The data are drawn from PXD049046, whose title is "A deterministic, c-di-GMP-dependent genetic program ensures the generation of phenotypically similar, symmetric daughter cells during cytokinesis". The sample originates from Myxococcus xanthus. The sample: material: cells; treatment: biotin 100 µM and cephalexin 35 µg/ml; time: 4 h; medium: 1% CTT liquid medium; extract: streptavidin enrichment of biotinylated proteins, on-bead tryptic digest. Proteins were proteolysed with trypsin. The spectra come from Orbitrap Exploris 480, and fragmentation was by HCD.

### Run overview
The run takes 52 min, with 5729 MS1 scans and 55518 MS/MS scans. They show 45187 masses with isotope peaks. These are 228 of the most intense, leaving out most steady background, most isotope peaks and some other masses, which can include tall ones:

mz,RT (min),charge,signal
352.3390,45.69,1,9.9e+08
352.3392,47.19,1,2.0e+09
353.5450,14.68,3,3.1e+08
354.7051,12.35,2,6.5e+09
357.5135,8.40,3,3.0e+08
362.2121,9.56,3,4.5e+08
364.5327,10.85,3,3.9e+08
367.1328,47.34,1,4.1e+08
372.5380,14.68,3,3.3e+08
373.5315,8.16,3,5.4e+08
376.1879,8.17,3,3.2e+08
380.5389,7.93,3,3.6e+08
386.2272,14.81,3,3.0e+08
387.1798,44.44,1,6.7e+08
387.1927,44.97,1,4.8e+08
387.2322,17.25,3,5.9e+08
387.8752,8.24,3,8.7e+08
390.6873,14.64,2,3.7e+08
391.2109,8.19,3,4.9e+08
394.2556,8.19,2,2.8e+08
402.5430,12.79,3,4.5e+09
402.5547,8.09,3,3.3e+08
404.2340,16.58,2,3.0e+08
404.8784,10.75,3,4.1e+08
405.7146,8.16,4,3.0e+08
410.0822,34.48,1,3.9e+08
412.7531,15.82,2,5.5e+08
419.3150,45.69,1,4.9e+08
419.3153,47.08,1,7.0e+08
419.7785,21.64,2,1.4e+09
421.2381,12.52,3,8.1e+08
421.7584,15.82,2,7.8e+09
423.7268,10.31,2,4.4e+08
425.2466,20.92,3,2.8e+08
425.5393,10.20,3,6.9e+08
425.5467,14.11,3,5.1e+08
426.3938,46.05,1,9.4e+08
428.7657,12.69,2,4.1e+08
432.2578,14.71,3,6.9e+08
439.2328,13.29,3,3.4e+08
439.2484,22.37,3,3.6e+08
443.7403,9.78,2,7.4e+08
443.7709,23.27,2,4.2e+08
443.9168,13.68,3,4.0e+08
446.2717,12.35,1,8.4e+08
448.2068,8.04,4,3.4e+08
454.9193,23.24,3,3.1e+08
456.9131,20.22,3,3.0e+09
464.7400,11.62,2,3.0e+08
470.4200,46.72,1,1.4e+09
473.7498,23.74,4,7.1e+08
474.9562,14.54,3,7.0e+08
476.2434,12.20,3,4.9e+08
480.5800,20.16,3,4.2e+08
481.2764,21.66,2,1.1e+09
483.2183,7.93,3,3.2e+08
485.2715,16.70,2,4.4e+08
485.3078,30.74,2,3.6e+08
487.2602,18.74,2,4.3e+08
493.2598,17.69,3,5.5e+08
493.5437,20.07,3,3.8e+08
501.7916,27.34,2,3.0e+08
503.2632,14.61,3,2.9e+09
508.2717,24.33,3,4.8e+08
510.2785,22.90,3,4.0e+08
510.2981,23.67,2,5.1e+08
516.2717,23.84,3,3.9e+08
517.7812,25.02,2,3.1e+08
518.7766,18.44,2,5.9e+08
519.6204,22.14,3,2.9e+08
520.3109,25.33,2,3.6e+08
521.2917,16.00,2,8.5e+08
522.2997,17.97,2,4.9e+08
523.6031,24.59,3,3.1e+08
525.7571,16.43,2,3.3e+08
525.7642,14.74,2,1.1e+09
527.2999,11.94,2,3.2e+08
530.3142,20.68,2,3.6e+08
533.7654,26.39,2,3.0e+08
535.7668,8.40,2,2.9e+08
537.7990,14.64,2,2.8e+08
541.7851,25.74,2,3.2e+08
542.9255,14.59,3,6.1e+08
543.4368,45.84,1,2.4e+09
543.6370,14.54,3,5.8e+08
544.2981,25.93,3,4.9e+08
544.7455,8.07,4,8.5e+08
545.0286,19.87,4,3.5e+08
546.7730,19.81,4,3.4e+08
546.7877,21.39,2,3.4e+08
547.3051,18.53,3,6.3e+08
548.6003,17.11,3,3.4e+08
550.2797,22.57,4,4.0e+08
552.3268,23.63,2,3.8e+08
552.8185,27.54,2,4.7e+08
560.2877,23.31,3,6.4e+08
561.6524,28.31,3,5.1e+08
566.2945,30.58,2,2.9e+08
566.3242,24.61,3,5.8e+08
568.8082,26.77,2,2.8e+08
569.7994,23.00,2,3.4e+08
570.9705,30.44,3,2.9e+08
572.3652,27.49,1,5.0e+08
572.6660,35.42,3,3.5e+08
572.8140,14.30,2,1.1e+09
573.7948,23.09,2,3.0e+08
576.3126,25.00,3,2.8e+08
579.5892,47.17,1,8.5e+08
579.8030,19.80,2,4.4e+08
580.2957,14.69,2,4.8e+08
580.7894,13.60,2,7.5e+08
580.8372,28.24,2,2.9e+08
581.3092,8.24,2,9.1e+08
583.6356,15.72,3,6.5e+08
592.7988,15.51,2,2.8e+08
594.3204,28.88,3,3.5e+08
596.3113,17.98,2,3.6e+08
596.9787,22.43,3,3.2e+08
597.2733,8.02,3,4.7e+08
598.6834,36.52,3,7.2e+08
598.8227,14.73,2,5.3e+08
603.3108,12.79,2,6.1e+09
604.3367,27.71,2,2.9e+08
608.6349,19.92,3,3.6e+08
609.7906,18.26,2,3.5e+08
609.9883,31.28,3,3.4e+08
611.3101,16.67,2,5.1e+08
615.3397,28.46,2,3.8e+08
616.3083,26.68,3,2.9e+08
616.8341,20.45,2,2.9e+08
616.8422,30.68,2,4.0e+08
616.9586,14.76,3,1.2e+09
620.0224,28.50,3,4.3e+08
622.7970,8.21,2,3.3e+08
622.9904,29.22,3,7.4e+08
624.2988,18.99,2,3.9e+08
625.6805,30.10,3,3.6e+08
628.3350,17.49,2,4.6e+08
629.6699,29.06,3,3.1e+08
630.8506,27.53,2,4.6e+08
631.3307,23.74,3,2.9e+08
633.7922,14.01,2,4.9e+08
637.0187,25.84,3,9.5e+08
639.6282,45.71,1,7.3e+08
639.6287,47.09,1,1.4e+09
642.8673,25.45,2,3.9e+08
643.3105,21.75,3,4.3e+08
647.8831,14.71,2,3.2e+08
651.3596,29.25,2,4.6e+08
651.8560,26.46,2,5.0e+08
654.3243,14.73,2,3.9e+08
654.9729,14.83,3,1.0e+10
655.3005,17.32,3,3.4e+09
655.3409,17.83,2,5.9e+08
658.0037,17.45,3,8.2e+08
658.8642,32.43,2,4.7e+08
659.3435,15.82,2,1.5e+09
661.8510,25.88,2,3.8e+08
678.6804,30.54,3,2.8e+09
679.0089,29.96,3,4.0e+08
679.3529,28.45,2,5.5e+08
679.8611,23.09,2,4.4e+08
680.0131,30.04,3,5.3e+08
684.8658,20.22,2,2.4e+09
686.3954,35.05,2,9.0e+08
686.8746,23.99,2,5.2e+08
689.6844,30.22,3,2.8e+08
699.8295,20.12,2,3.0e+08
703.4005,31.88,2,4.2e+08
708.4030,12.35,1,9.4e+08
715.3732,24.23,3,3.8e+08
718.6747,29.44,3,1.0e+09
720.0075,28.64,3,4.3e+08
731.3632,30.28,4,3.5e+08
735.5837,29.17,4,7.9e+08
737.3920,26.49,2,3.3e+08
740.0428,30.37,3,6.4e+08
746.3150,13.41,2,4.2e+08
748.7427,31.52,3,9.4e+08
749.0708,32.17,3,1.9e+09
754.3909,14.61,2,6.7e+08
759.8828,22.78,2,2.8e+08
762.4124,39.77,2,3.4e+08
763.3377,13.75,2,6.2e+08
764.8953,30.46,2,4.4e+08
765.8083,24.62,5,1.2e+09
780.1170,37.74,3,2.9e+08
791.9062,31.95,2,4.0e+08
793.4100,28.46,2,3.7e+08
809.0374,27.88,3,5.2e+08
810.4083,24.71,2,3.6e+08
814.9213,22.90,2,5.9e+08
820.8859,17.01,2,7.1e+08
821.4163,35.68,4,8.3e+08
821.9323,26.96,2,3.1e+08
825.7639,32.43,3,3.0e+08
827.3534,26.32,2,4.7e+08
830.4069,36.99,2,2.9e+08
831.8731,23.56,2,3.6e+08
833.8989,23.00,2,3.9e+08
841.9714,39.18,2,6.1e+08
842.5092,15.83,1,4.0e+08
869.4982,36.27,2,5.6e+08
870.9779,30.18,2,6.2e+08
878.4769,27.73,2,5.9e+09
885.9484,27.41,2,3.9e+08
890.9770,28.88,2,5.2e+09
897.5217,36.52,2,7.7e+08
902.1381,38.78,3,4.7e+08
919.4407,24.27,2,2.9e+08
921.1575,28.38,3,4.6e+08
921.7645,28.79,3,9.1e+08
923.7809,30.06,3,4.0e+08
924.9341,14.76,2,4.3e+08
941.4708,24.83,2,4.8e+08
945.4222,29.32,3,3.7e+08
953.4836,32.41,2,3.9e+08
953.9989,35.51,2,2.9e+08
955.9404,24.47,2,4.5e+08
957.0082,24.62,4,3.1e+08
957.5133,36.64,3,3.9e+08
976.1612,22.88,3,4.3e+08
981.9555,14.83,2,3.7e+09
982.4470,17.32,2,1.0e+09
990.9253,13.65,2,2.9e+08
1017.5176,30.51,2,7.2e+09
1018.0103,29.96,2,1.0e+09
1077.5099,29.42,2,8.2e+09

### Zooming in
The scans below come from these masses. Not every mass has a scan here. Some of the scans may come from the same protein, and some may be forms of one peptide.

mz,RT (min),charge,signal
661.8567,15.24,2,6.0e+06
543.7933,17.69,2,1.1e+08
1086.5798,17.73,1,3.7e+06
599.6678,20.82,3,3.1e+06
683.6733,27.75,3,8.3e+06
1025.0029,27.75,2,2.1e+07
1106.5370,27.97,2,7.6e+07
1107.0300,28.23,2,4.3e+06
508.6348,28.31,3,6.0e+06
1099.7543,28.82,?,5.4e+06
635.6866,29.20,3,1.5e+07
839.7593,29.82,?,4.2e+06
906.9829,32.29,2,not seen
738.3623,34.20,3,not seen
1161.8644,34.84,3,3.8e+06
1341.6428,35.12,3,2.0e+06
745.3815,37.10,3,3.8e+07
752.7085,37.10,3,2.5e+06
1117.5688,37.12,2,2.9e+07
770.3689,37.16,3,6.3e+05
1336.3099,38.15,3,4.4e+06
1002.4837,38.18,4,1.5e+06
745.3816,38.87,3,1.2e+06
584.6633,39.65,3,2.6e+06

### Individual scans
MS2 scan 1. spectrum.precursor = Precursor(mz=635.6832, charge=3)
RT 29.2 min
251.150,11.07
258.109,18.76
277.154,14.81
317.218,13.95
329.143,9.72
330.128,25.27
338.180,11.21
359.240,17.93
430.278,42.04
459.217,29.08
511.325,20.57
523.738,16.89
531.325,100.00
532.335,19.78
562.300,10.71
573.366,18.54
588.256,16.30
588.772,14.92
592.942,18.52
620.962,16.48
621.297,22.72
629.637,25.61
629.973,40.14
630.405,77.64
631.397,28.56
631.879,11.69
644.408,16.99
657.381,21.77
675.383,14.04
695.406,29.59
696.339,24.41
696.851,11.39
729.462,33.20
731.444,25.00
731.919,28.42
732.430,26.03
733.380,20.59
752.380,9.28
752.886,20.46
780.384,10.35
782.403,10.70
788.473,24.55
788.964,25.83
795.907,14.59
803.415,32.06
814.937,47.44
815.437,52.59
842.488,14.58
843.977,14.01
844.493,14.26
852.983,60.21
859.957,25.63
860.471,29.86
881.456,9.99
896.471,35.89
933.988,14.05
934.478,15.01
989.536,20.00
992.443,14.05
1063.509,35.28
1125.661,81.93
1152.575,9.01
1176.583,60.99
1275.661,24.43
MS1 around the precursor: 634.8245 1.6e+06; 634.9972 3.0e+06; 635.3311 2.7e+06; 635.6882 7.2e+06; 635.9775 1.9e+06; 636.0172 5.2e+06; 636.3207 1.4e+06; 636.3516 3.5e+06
Candidate sequences:
1. AEELLSHPDALVVTAALR: confident
Source protein: TIGR02270 family protein (MXAN_2095, Q1DAK0)
Fragment ions: 531.325 y5 | 1125.661 y11 | 630.405 y6 | 1176.583 b11 | 852.983 y16++ | 430.278 y4 | 1063.509 b10 | 729.462 y7 | 731.919 y14++ | 330.128 b3 | 788.473 y15++ | 1275.661 b12 | 359.240 y3 | 675.383 y13++ | 843.977 y16-H2O++ | 338.180 int(LSH) | 780.384 b7

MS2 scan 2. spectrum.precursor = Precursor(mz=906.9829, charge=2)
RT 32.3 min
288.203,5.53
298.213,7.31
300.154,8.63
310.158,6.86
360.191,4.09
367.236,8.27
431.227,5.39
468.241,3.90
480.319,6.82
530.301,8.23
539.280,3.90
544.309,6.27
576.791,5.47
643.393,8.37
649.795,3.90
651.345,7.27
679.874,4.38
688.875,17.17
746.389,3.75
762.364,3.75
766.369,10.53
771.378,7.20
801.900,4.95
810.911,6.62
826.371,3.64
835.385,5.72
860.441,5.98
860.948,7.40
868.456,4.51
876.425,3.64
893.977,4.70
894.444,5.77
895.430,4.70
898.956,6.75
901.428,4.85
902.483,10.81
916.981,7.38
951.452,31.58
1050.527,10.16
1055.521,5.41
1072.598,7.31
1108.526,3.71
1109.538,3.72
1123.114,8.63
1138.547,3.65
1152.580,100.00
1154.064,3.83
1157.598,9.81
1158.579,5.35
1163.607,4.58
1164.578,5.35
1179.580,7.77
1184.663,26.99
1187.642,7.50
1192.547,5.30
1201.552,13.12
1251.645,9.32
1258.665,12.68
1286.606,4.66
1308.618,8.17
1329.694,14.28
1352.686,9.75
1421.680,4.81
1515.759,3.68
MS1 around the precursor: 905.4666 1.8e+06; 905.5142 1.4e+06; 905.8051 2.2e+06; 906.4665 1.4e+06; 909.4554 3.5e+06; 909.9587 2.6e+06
Candidate sequences:
1. LALYTVPGQVFYNATR: fairly confident
Source protein: GTP-binding protein (BHS09_12985, A0AAE6FYT3)
Fragment ions: 1152.580 y10 | 1352.686 y12 | 1251.645 y11 | 298.213 b3 | 771.378 y6 | 544.309 b5-H2O | 576.791 y10++ | 1055.521 y9 | 1515.759 y13

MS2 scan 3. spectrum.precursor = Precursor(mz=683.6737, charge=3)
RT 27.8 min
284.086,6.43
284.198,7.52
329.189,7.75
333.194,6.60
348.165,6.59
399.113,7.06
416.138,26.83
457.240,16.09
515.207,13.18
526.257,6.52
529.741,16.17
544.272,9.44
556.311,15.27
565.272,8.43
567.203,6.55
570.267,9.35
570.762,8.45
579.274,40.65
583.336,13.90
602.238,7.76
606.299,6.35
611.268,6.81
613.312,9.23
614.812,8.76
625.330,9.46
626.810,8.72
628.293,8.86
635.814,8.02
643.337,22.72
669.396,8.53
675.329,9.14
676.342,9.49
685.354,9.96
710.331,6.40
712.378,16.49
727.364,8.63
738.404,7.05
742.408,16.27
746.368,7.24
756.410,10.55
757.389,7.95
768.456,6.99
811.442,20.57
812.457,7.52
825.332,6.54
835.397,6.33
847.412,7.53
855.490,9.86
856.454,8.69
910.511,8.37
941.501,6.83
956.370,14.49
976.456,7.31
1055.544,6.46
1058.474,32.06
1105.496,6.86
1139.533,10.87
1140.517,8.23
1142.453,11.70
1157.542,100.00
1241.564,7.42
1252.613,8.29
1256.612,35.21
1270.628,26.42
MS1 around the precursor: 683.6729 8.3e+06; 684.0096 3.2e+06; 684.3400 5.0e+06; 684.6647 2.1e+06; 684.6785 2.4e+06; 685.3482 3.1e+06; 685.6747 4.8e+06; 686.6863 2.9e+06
Candidate sequences:
1. ALVAPDYTLEETAELEER: fairly confident
Source protein: TIGR02270 family protein (MXAN_2095, Q1DAK0)
Fragment ions: 675.329 y5 | 847.412 y7 | 284.198 b3 | 976.456 y8 | 746.368 y6 | 1105.496 y9 | 1055.544 b10-H2O

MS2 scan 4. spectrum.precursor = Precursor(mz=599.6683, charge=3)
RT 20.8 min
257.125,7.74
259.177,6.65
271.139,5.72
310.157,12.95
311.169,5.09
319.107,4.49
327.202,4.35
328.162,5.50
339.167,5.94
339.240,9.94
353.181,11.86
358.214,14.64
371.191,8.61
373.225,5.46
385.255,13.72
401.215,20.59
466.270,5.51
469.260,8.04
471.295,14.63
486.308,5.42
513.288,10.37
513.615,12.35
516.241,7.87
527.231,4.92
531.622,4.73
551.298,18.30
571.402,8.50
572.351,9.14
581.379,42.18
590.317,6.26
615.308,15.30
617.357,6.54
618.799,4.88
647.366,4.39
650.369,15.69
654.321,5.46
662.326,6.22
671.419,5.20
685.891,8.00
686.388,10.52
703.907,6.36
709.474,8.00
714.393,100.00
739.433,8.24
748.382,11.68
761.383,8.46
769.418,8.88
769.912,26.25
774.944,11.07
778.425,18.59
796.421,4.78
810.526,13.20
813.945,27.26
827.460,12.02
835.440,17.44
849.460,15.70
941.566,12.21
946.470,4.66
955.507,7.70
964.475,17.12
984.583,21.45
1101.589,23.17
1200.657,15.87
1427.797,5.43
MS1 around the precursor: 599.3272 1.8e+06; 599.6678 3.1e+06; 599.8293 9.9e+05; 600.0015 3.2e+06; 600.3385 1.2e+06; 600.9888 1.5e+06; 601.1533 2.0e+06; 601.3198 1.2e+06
Candidate sequences:
1. VAAQGAVVC(cam)MTKPVPLR: confident
Source protein: RedD (redD, Q5U9F5)
Fragment ions: 714.393 y13++ | 581.379 y5 | 813.945 y15++ | 769.912 y14-NH3++ | 1101.589 y9 | 778.425 y14++ | 551.298 y9++ | 1200.657 y10 | 849.460 y16++ | 650.369 y11++ | 385.255 y3 | 810.526 y7 | 941.566 y8 | 353.181 b4-NH3 | 686.388 y12++ M+1 | 769.418 y14-H2O++ | 685.891 y12++ | 709.474 y6 | 257.125 int(AQG) | 271.139 int(AAQ) | 328.162 int(AAQG) | 1427.797 y13 | 327.202 int(TKP)

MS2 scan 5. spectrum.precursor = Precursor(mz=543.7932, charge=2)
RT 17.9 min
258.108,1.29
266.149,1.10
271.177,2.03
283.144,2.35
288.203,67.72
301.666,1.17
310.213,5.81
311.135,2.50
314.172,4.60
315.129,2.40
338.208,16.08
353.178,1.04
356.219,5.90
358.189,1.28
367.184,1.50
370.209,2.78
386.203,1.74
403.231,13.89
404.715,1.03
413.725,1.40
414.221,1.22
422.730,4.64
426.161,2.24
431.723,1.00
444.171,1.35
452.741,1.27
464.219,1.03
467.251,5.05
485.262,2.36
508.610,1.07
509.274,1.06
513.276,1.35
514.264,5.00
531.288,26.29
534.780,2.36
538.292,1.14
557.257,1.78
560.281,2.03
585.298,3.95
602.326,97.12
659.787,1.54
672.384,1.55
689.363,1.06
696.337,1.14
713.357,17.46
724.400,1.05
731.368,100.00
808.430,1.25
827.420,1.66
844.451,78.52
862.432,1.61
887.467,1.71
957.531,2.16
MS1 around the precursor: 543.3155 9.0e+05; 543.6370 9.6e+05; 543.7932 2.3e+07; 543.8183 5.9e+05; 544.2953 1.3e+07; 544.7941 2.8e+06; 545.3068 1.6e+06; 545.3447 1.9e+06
Candidate sequences:
1. ELLEAQDIR: confident
Source protein: GAF domain protein (MXAN_2370, Q1D9T3)
Fragment ions: 731.368 y6 | 602.326 y5 | 844.451 y7 | 288.203 y2 | 531.288 y4 | 713.357 y6-H2O | 338.208 b3-H2O | 403.231 y3 | 356.219 b3 | 467.251 b4-H2O | 514.264 y4-NH3 | 422.730 y7++ | 314.172 int(LEA) | 585.298 y5-NH3 | 315.129 int(AQD) | 485.262 b4 | 957.531 y8 | 271.177 y2-NH3 | 386.203 y3-NH3 | 827.420 y7-NH3 | 413.725 y7-H2O++ | 513.276 y4-H2O | 444.171 int(EAQD) | 414.221 y7-NH3++ | 301.666 y5++ | 538.292 b5-H2O | 266.149 y4++

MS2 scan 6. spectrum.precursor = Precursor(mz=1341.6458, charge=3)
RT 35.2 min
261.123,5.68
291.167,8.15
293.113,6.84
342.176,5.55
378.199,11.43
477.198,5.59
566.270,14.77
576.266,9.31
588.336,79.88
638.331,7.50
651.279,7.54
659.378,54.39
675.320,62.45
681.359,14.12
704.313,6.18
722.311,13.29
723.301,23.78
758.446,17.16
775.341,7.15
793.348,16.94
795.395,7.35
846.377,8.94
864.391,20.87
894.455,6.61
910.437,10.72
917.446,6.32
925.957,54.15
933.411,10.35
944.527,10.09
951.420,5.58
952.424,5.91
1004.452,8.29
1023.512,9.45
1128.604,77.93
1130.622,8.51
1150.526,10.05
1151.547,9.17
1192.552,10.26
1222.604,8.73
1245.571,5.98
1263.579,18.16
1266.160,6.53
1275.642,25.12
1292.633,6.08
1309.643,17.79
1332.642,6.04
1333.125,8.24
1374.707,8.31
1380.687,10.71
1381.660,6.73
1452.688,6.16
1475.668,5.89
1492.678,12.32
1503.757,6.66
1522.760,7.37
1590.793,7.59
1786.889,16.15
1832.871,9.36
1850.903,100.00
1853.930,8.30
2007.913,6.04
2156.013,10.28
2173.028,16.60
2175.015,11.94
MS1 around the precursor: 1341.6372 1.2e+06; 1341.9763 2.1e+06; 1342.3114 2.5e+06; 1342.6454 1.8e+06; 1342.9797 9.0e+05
Candidate sequences:
1. YEWTAAAASAQLDNPELQNVPYSEVM(ox)PSWVAPLSSGK: confident
Source protein: GAF domain protein (MXAN_2370, Q1D9T3)
Fragment ions: 1850.903 y17 | 588.336 y6 | 1128.604 y11 | 659.378 y7 | 925.957 y17++ | 1275.642 y12 | 723.301 int(PYSEVM(ox)) | 864.391 b8 | 758.446 y8 | 793.348 b7 | 2173.028 b20 | 681.359 int(PELQNV) | 722.311 b6 | 1492.678 b14 | 2175.015 y20-NH3 | 378.199 y4 | 1380.687 y25++ | 933.411 b9-H2O | 2156.013 b20-NH3 | 944.527 y9 | 1150.526 b11 | 1023.512 y19-H2O++ | 1832.871 y17-H2O | 576.266 int(PYSEV) | 846.377 b8-H2O | 1374.707 y13 | 1004.452 b10-H2O | 291.167 y3 | 1590.793 y15 | 651.279 b5 | 638.331 y12++ | 775.341 b7-H2O | 293.113 b2 | 1503.757 y14 | 917.446 y17-NH3++ | 704.313 b6-H2O | 1245.571 b12-H2O | 952.424 b9 M+1 | 1475.668 b14-NH3 | 261.123 int(PY) | 477.198 int(PYSE) | 951.420 b9 | 342.176 int(QNV)

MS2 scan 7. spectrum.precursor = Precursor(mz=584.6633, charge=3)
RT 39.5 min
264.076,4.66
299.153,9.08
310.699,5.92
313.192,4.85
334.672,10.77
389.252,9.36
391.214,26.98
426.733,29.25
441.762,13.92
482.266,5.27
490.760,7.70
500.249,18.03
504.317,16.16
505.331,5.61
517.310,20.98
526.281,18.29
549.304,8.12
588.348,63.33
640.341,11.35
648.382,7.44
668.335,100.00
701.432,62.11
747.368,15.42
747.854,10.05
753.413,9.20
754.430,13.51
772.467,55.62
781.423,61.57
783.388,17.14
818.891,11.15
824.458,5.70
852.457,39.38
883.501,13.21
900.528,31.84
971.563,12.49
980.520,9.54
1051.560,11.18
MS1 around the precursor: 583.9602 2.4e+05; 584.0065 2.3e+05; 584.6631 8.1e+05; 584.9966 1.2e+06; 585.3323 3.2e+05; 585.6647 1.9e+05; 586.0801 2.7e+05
Candidate sequences:
1. RDDLPALAQALAQTLR: confident
Source protein: AAA family ATPase (BHS09_24590, A0AAE6G3B3)
Fragment ions: 668.335 b6 | 588.348 y5 | 701.432 y6 | 781.423 b7 | 772.467 y7 | 852.457 b8 | 900.528 y8 | 426.733 b8++ | 391.214 b7++ | 517.310 y4 | 526.281 b10++ | 500.249 b4 | 441.762 y8-H2O++ | 883.501 y8-NH3 | 971.563 y9 | 640.341 a6 | 1051.560 b10 | 334.672 b6++ | 980.520 b9 | 389.252 y3 | 299.153 b5++ | 490.760 b9++ | 824.458 a8

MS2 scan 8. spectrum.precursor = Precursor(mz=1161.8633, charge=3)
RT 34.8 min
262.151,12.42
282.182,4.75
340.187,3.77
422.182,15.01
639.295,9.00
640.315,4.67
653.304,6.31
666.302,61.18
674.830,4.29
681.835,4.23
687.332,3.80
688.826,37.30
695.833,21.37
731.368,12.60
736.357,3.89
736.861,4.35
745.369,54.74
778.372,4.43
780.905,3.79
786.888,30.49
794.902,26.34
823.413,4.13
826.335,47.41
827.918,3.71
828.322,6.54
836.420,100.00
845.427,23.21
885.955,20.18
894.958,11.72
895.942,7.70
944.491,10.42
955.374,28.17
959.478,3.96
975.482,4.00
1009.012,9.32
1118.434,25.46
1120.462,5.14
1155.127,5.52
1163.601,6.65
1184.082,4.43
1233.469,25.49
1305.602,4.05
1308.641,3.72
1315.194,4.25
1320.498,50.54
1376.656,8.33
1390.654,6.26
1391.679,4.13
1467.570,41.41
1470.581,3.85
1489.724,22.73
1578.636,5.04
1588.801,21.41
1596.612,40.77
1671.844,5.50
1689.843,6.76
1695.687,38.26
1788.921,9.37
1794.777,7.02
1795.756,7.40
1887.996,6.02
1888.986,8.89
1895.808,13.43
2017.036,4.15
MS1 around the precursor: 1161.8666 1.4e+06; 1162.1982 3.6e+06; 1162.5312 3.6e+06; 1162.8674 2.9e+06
Candidate sequences:
1. VPIENSPTHGSADALVTVVEFSDYEC(cam)PFC(cam)SR: confident
Source protein: Thioredoxin domain-containing protein (HNV28_28560, A0A7Y4IMZ1)
Fragment ions: 836.420 b17-H2O++ | 666.302 y5 | 745.369 b15++ | 1320.498 y10 | 826.335 y6 | 1467.570 y11 | 1596.612 y12 | 1695.687 y13 | 688.826 b14++ | 955.374 y7 | 794.902 b16++ | 1233.469 y9 | 1118.434 y8 | 845.427 b17++ | 1489.724 b15 | 1588.801 b16 | 885.955 b18-H2O++ | 422.182 y3 | 1895.808 y15 | 262.151 y2 | 894.958 b18++ | 944.491 b19++ | 1788.921 b18 | 1009.012 b20++ | 1888.986 b19 M+1 | 1376.656 b14 | 1794.777 y14 | 1689.843 b17 | 653.304 b13++ | 1887.996 b19 | 1671.844 b17-H2O | 736.861 b15-NH3++ | 2017.036 b20 | 1305.602 b13 | 975.482 b9 | 736.357 b15-H2O++ | 340.187 int(PIE)

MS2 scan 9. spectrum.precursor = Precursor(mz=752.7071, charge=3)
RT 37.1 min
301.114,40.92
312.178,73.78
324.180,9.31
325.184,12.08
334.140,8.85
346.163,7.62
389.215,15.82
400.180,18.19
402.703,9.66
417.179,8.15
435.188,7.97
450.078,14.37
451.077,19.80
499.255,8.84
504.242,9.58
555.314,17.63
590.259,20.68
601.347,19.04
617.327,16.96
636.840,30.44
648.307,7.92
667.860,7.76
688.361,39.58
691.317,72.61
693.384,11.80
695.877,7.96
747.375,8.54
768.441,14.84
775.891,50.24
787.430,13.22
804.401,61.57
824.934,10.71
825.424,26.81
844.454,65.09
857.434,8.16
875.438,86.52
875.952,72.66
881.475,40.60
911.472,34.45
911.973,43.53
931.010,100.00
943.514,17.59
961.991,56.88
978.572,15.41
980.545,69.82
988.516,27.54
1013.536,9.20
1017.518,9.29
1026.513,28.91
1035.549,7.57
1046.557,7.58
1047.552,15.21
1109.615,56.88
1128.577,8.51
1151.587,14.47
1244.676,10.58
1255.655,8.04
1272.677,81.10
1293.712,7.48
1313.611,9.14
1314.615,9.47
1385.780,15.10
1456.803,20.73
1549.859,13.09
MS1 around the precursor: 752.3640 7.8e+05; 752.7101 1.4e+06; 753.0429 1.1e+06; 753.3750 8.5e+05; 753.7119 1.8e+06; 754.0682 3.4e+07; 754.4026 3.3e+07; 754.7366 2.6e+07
Candidate sequences:
1. GFETATVSEALGQVGVALDVDR, carrying a sodium ion in place of a proton (+21.982 Da) at an undetermined site: fairly confident
Source protein: GAF domain protein (MXAN_2370, Q1D9T3)
Fragment ions: 875.952 y17++ | 844.454 y8 | 961.991 y19++ | 775.891 y15++ | 911.973 y18++ M+1 | 688.361 y6 | 911.472 y18++ | 1026.513 y20++ | 825.424 y16++ | 943.514 y9 | 617.327 y5 | 389.215 y3 | 787.430 y7 | 504.242 y4 | 1314.615 b13 M+1 | 1017.518 y20-H2O++ | 1313.611 b13 | 334.140 b3 | 417.179 b4-H2O | 435.188 b4

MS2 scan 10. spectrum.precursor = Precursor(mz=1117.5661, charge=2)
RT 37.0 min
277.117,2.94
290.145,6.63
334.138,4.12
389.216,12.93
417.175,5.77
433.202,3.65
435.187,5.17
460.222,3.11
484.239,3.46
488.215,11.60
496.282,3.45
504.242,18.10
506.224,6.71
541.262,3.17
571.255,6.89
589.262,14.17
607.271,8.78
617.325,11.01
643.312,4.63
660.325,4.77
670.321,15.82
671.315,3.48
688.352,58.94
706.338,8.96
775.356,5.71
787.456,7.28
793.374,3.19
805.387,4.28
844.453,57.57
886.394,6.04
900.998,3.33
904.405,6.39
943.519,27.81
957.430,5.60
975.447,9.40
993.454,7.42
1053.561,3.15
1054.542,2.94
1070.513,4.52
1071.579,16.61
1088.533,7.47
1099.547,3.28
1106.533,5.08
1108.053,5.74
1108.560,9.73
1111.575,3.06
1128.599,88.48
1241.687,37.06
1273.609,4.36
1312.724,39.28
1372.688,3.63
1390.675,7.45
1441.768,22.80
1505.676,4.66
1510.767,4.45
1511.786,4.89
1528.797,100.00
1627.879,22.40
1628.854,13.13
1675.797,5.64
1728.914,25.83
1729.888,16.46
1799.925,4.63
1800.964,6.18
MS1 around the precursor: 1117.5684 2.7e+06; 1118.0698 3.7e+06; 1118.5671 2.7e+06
Against scan 9, this peptide measures about 21.98 Da lighter. The peaks in common include that scan's b3, b4, y3, y4, y5, y6, y8 and y9.
Candidate sequences:
1. GFETATVSEALGQVGVALDVDR: confident
Source protein: GAF domain protein (MXAN_2370, Q1D9T3)
Fragment ions: 1528.797 y15 | 1128.599 y11 | 688.352 y6 | 844.453 y8 | 1312.724 y13 | 1241.687 y12 | 943.519 y9 | 1728.914 y17 | 1441.768 y14 | 1627.879 y16 | 504.242 y4 | 1071.579 y10 | 589.262 b6-H2O | 389.216 y3 | 488.215 b5-H2O | 617.325 y5 | 1108.560 parent-H2O++ | 975.447 b10-H2O | 706.338 b7 | 607.271 b6 | 1088.533 b11-H2O | 1390.675 b14 | 993.454 b10 | 506.224 b5 | 290.145 y2 | 904.405 b9-H2O | 417.175 b4-H2O | 775.356 b8-H2O | 435.187 b4 | 1106.533 b11 | 1511.786 y15-NH3 | 1799.925 y18 | 1510.767 y15-H2O | 1273.609 b13-H2O | 334.138 b3 | 1372.688 b14-H2O | 793.374 b8 | 1053.561 y10-H2O | 1111.575 y11-NH3 | 277.117 int(FE) | 1054.542 y10-NH3

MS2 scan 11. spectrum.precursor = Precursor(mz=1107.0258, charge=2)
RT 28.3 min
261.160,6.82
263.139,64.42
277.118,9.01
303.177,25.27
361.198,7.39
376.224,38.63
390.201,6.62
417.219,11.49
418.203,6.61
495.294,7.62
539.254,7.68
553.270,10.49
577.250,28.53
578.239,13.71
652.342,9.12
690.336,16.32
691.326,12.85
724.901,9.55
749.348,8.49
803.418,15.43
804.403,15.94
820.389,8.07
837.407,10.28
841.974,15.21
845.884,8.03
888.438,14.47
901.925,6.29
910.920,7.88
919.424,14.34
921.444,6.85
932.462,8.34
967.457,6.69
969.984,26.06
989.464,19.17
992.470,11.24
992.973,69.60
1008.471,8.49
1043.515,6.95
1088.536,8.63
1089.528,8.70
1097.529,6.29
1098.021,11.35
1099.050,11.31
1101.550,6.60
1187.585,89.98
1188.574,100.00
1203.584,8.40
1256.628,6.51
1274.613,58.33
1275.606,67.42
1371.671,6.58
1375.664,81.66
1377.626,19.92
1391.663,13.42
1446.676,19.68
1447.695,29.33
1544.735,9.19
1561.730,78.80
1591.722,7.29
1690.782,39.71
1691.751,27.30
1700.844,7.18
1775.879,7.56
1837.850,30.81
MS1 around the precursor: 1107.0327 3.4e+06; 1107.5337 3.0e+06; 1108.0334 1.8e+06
Candidate sequences:
1. VYIFEN(deam)ATSPTGELLC(cam)NQR: tentative
Source protein: GAF domain protein (MXAN_2370, Q1D9T3), if the peptide is right
Fragment ions: 1187.585 y10 | 1375.664 y12 | 1561.730 y14 | 1275.606 y11 M+1 | 263.139 b2 | 1274.613 y11 | 1690.782 y15 | 376.224 b3 | 1837.850 y16 | 577.250 y4 | 303.177 y2 | 690.336 y5 | 803.418 y6 | 919.424 y16++ | 417.219 y3 | 1098.021 parent-H2O++ | 553.270 int(YIFE) | 652.342 b5 | 277.118 int(FE) | 749.348 b6-H2O | 1008.471 b9-H2O | 932.462 y7 | 820.389 b7-H2O | 845.884 y15++ | 910.920 y16-NH3++ | 921.444 b8-H2O | 261.160 int(IF) | 967.457 y17-NH3++ | 390.201 int(IFE)

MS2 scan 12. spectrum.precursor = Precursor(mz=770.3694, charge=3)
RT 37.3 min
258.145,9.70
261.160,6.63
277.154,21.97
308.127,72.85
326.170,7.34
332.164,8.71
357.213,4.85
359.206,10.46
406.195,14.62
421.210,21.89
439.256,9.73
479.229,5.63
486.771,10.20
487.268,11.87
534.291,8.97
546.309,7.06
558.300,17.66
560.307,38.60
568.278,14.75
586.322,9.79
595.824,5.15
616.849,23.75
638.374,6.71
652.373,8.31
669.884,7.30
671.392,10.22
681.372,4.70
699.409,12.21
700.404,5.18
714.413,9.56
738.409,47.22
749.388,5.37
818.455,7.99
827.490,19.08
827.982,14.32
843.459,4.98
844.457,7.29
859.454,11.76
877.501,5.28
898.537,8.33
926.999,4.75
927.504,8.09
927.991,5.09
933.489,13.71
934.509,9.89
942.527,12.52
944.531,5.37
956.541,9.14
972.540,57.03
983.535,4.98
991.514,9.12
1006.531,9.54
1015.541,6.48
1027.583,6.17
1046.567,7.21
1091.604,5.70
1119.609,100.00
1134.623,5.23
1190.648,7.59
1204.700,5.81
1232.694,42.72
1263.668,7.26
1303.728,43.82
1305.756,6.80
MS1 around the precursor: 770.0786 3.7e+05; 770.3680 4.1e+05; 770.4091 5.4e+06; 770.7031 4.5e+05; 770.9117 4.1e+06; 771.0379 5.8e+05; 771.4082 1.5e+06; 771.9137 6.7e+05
Candidate sequences:
1. GALMEETGNSSWLDFLAQPSR: fairly confident
Source protein: AAA family ATPase (BHS09_24590, A0AAE6G3B3)
Fragment ions: 558.300 y5 | 933.489 y8 | 487.268 y4 | 359.206 y3 | 671.392 y6 | 818.455 y7 | 1046.567 y9
Another precursor seems to contribute: YLEKPDLLFLAM(ox)A [z=2] - 277.154 b2 | 308.127 y3 | 534.291 b4 | 681.372 y6 | 972.540 b8 | 1006.531 y9 | 1119.609 b9 | 1134.623 y10 | 1232.694 b10 | 1263.668 y11

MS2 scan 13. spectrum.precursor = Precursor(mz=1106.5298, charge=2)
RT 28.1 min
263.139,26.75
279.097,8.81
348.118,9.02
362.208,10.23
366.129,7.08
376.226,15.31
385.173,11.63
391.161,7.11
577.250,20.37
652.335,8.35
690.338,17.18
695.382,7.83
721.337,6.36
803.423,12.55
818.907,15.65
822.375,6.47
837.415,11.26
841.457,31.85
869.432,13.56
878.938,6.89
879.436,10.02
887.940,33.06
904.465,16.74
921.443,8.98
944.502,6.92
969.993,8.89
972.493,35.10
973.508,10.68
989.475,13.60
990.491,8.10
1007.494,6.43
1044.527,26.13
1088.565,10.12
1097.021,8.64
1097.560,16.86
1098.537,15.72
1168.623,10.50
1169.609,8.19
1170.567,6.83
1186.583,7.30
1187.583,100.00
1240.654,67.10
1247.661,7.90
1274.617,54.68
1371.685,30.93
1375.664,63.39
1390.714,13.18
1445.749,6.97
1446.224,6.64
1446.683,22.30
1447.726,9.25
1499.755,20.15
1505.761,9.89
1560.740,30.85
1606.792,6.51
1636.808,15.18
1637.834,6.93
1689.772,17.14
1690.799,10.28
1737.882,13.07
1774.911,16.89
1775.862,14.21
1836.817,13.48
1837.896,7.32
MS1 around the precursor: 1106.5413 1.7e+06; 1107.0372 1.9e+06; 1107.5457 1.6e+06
Candidate sequences:
1. VYIFENATSPTGELLC(cam)NQR: fairly confident
Source protein: GAF domain protein (MXAN_2370, Q1D9T3)
Fragment ions: 1187.583 y10 | 1375.664 y12 | 1274.617 y11 | 1560.740 y14 | 263.139 b2 | 1446.683 y13 | 577.250 y4 | 690.338 y5 | 1689.772 y15 | 376.226 b3 | 989.475 y8 | 803.423 y6 | 385.173 int(PTGE) | 837.415 b7 | 921.443 b8-NH3 | 652.335 b5 | 391.161 int(FEN) | 1170.567 y10-NH3 | 1007.494 b9-H2O

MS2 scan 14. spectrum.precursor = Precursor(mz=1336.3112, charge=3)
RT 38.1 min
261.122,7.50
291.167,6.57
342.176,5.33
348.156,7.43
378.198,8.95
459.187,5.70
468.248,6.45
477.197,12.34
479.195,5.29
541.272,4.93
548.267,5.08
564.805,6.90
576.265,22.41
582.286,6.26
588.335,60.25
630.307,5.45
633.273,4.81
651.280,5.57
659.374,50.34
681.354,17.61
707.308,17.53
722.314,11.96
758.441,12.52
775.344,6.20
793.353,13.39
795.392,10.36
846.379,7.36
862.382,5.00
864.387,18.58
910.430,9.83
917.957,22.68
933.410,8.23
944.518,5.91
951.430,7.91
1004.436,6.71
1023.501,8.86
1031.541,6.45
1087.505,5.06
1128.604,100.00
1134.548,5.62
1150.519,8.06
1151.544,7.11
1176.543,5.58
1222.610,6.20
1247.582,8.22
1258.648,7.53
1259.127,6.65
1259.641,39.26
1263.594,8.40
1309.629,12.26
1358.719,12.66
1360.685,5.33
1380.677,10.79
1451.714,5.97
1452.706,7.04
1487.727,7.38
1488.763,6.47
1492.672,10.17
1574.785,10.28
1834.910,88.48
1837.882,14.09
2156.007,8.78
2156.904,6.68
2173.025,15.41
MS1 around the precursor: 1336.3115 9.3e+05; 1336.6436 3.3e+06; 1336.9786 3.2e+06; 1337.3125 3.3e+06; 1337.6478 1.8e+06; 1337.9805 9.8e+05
Against scan 6, this peptide measures about 16.00 Da lighter. Recurring here: scan 6's b20, y3, y4, y6, y7, y8, y9 and y11. Moved by the same mass, divided by the ion's charge: scan 6's y12 to 1259.641, y13 to 1358.719, y15 to 1574.785, y17 to 1834.910, y17++ to 917.957.
Candidate sequences:
1. YEWTAAAASAQLDNPELQNVPYSEVMPSWVAPLSSGK: confident
Source protein: GAF domain protein (MXAN_2370, Q1D9T3)
Fragment ions: 1128.604 y11 | 1834.910 y17 | 588.335 y6 | 659.374 y7 | 1259.641 y12 | 917.957 y17++ | 576.265 int(PYSEV) | 864.387 b8 | 681.354 int(PELQNV) | 707.308 int(PYSEVM) | 2173.025 b20 | 793.353 b7 | 1358.719 y13 | 758.441 y8 | 477.197 int(PYSE) | 722.314 b6 | 1574.785 y15 | 1492.672 b14 | 378.198 y4 | 2156.007 b20-NH3 | 1263.594 b12 | 933.410 b9-H2O | 1150.519 b11 | 951.430 b9 | 261.122 int(PY) | 348.156 int(PYS) | 846.379 b8-H2O | 564.805 y11++ | 1004.436 b10-H2O | 291.167 y3 | 1031.541 y10 | 468.248 int(PELQ) | 582.286 int(PELQN) | 775.344 b7-H2O | 944.518 y9 | 651.280 b5 | 342.176 int(QNV) | 479.195 b3 | 633.273 b5-H2O

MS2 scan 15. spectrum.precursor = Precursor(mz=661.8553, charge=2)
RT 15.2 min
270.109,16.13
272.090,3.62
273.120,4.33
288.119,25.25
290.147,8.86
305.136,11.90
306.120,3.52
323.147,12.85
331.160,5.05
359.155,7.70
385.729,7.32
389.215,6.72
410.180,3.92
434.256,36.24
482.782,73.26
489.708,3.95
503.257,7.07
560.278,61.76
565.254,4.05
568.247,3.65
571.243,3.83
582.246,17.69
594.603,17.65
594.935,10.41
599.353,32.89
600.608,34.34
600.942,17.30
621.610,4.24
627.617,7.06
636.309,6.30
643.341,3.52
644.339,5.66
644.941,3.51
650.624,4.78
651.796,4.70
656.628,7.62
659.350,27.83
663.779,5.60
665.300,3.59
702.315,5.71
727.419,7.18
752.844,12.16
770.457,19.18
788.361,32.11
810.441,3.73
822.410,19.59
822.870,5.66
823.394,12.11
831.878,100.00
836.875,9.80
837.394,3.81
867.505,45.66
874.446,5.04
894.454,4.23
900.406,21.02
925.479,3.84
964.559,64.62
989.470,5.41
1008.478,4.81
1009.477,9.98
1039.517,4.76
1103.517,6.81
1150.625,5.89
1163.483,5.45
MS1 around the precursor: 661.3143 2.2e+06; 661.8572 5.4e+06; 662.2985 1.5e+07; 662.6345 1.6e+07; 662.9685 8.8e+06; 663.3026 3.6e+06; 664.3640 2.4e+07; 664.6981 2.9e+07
Candidate sequences:
1. ATDAPPPVQASIR: fairly confident
Source protein: TIGR02270 family protein (MXAN_2095, Q1DAK0)
Fragment ions: 482.782 y9++ | 964.559 y9 | 867.505 y8 | 434.256 y8++ | 288.119 b3 | 770.457 y7 | 270.109 b3-H2O | 359.155 b4 | 385.729 y7++ | 1150.625 y11 | 331.160 a4

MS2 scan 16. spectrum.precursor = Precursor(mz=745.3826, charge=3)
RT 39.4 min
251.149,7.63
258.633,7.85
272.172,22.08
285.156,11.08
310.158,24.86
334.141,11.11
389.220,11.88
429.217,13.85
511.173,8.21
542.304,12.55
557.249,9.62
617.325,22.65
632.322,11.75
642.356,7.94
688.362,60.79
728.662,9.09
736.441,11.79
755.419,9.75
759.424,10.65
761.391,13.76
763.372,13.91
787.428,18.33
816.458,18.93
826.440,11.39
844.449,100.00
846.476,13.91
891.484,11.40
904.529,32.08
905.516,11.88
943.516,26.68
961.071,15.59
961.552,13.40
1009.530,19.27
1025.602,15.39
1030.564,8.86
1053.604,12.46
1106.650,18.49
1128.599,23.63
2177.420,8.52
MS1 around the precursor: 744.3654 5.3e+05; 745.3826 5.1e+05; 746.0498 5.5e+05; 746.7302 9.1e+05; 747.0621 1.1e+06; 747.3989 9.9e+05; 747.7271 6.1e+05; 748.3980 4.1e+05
The same neutral mass as scan 10, at another charge, but 2 min later. Shared peaks include that scan's b3, y3, y5, y6, y8, y9 and y11.
Candidate sequences:
1. GFETATVSEALGQVGVALDVDR: fairly confident
Source protein: GAF domain protein (MXAN_2370, Q1D9T3)
Fragment ions: 844.449 y8 | 688.362 y6 | 943.516 y9 | 1128.599 y11 | 617.325 y5 | 787.428 y7 | 389.220 y3 | 891.484 y18-H2O++ | 826.440 y8-H2O | 334.141 b3 | 285.156 int(GQV)

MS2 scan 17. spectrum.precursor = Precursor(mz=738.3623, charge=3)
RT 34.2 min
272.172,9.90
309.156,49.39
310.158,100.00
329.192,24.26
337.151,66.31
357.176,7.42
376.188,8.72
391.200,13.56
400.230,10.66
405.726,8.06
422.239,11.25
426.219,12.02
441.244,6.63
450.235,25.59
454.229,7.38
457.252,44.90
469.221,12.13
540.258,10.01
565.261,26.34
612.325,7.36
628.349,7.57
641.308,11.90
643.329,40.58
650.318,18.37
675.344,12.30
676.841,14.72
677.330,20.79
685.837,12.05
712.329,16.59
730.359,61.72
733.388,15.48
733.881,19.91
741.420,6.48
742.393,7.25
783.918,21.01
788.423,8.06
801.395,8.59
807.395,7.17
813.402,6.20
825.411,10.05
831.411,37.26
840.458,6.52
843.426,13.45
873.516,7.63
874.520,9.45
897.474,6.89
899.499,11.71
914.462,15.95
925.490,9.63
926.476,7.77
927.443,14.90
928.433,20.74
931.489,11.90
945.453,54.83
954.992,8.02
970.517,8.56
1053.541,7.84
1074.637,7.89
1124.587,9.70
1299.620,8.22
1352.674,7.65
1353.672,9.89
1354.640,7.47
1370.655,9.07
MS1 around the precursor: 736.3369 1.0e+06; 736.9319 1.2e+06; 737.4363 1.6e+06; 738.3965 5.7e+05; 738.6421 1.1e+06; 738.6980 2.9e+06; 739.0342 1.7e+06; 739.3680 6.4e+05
Candidate sequences: none found

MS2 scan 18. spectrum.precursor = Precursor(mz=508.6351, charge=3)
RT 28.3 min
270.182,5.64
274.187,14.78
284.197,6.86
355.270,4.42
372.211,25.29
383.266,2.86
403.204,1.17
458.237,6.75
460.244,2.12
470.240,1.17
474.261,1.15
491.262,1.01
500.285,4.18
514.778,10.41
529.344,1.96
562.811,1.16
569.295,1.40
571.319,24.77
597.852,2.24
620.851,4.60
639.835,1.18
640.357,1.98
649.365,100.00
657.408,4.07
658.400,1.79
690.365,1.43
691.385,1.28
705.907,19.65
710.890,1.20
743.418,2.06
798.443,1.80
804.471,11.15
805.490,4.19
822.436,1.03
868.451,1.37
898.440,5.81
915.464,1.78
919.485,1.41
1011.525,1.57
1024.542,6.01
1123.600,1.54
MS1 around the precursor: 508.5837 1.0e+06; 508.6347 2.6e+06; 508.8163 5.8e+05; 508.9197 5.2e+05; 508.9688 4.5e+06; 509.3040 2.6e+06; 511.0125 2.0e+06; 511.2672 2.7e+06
Candidate sequences:
1. LLGVLLGDSRPEVR: confident
Source protein: TIGR02270 family protein (MXAN_2095, Q1DAK0)
Fragment ions: 649.365 y12++ | 372.211 y6++ | 571.319 y10++ | 705.907 y13++ | 274.187 y2 | 514.778 y9++ | 284.197 b3 | 458.237 y8++ | 898.440 y8-NH3 | 270.182 int(LGV) | 620.851 y11++ | 355.270 a4 | 500.285 y4 | 383.266 b4 | 743.418 y6 | 640.357 y12-H2O++ | 915.464 y8 | 1011.525 y9-NH3 | 562.811 y10-NH3++

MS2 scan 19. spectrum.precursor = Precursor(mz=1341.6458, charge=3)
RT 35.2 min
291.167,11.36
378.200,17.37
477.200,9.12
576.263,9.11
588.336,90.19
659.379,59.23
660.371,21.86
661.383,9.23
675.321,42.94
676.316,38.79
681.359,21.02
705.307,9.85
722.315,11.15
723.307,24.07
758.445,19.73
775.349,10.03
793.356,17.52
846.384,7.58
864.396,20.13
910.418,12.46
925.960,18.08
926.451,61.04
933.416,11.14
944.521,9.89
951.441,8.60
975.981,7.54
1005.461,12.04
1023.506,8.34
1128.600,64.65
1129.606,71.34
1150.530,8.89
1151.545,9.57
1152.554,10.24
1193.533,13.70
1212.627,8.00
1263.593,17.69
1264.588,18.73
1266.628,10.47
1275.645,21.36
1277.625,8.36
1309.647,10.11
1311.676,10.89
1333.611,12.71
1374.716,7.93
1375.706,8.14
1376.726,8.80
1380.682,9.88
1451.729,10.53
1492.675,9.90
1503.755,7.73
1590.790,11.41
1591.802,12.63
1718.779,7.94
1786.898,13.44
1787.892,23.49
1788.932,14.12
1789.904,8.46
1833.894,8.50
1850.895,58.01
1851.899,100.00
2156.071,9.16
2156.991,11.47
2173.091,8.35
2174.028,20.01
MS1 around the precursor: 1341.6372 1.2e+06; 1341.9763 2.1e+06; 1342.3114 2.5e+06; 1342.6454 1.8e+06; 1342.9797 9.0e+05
Same precursor as scan 6 and at about the same time. Shared peaks include scan 6's y11, y12, y13, y14, y15, y17, y17++ and y25++.
Candidate sequences:
1. YEWTAAAASAQLDNPELQNVPYSEVM(ox)PSWVAPLSSGK: confident
Source protein: GAF domain protein (MXAN_2370, Q1D9T3)
Fragment ions: 1851.899 y17 M+1 | 588.336 y6 | 1129.606 y11 M+1 | 1128.600 y11 | 659.379 y7 | 1850.895 y17 | 723.307 int(PYSEVM(ox)) | 1787.892 y17-CH4SO M+1 | 1275.645 y12 | 681.359 int(PELQNV) | 864.396 b8 | 758.445 y8 | 1264.588 b12 M+1 | 925.960 y17++ | 1263.593 b12 | 793.356 b7 | 378.200 y4 | 1786.898 y17-CH4SO | 1591.802 y15 M+1 | 1590.790 y15 | 291.167 y3 | 722.315 b6 | 933.416 b9-H2O | 775.349 b7-H2O | 1492.675 b14 | 944.521 y9 | 1380.682 y25++ | 477.200 int(PYSE) | 1150.530 b11 | 1833.894 y17-NH3 | 1023.506 y19-H2O++ | 1718.779 b16 | 1374.716 y13 | 1503.755 y14 | 846.384 b8-H2O

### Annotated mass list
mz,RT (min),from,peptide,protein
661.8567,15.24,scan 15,ATDAPPPVQASIR,TIGR02270 family protein (Q1DAK0)
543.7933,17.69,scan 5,ELLEAQDIR,GAF domain protein (Q1D9T3)
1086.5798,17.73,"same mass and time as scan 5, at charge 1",ELLEAQDIR,GAF domain protein (Q1D9T3)
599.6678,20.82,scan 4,VAAQGAVVC(cam)MTKPVPLR,redD
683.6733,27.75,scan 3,ALVAPDYTLEETAELEER,TIGR02270 family protein (Q1DAK0)
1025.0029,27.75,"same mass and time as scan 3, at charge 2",ALVAPDYTLEETAELEER,TIGR02270 family protein (Q1DAK0)
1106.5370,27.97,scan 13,VYIFENATSPTGELLC(cam)NQR,GAF domain protein (Q1D9T3)
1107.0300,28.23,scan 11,VYIFEN(deam)ATSPTGELLC(cam)NQR (uncertain),"GAF domain protein (Q1D9T3), if the peptide is right"
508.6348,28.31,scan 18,LLGVLLGDSRPEVR,TIGR02270 family protein (Q1DAK0)
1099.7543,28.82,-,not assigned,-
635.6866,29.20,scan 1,AEELLSHPDALVVTAALR,TIGR02270 family protein (Q1DAK0)
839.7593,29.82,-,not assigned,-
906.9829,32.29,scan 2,LALYTVPGQVFYNATR,GTP-binding protein (A0AAE6FYT3)
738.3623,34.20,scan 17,not assigned,-
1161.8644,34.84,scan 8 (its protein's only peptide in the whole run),VPIENSPTHGSADALVTVVEFSDYEC(cam)PFC(cam)SR,Thioredoxin domain-containing protein (A0A7Y4IMZ1) (rests on one peptide)
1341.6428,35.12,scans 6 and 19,YEWTAAAASAQLDNPELQNVPYSEVM(ox)PSWVAPLSSGK,GAF domain protein (Q1D9T3)
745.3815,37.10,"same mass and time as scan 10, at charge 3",GFETATVSEALGQVGVALDVDR,GAF domain protein (Q1D9T3)
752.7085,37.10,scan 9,"GFETATVSEALGQVGVALDVDR, carrying a sodium ion in place of a proton (+21.982 Da) at an undetermined site",GAF domain protein (Q1D9T3)
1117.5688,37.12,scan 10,GFETATVSEALGQVGVALDVDR,GAF domain protein (Q1D9T3)
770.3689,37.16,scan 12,GALMEETGNSSWLDFLAQPSR,AAA family ATPase (A0AAE6G3B3)
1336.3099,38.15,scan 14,YEWTAAAASAQLDNPELQNVPYSEVMPSWVAPLSSGK,GAF domain protein (Q1D9T3)
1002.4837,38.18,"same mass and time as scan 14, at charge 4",YEWTAAAASAQLDNPELQNVPYSEVMPSWVAPLSSGK,GAF domain protein (Q1D9T3)
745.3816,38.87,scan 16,GFETATVSEALGQVGVALDVDR,GAF domain protein (Q1D9T3)
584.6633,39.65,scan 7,RDDLPALAQALAQTLR,AAA family ATPase (A0AAE6G3B3)

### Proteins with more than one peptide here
- Scans 1, 3, 15 and 18: 4 peptides of TIGR02270 family protein (MXAN_2095, Q1DAK0). These scans cover residues 23-40, 95-107, 148-165 and 178-191 of its 426 residues.
- Scans 5, 6, 9, 10, 13, 14, 16 and 19: 4 peptides of GAF domain protein (MXAN_2370, Q1D9T3). These scans cover residues 11-88 and 103-111 of its 186 residues. Scan 11 may belong here too.
- Scans 7 and 12: 2 peptides of AAA family ATPase (BHS09_24590, A0AAE6G3B3). These scans cover residues 309-324 and 356-376 of its 459 residues.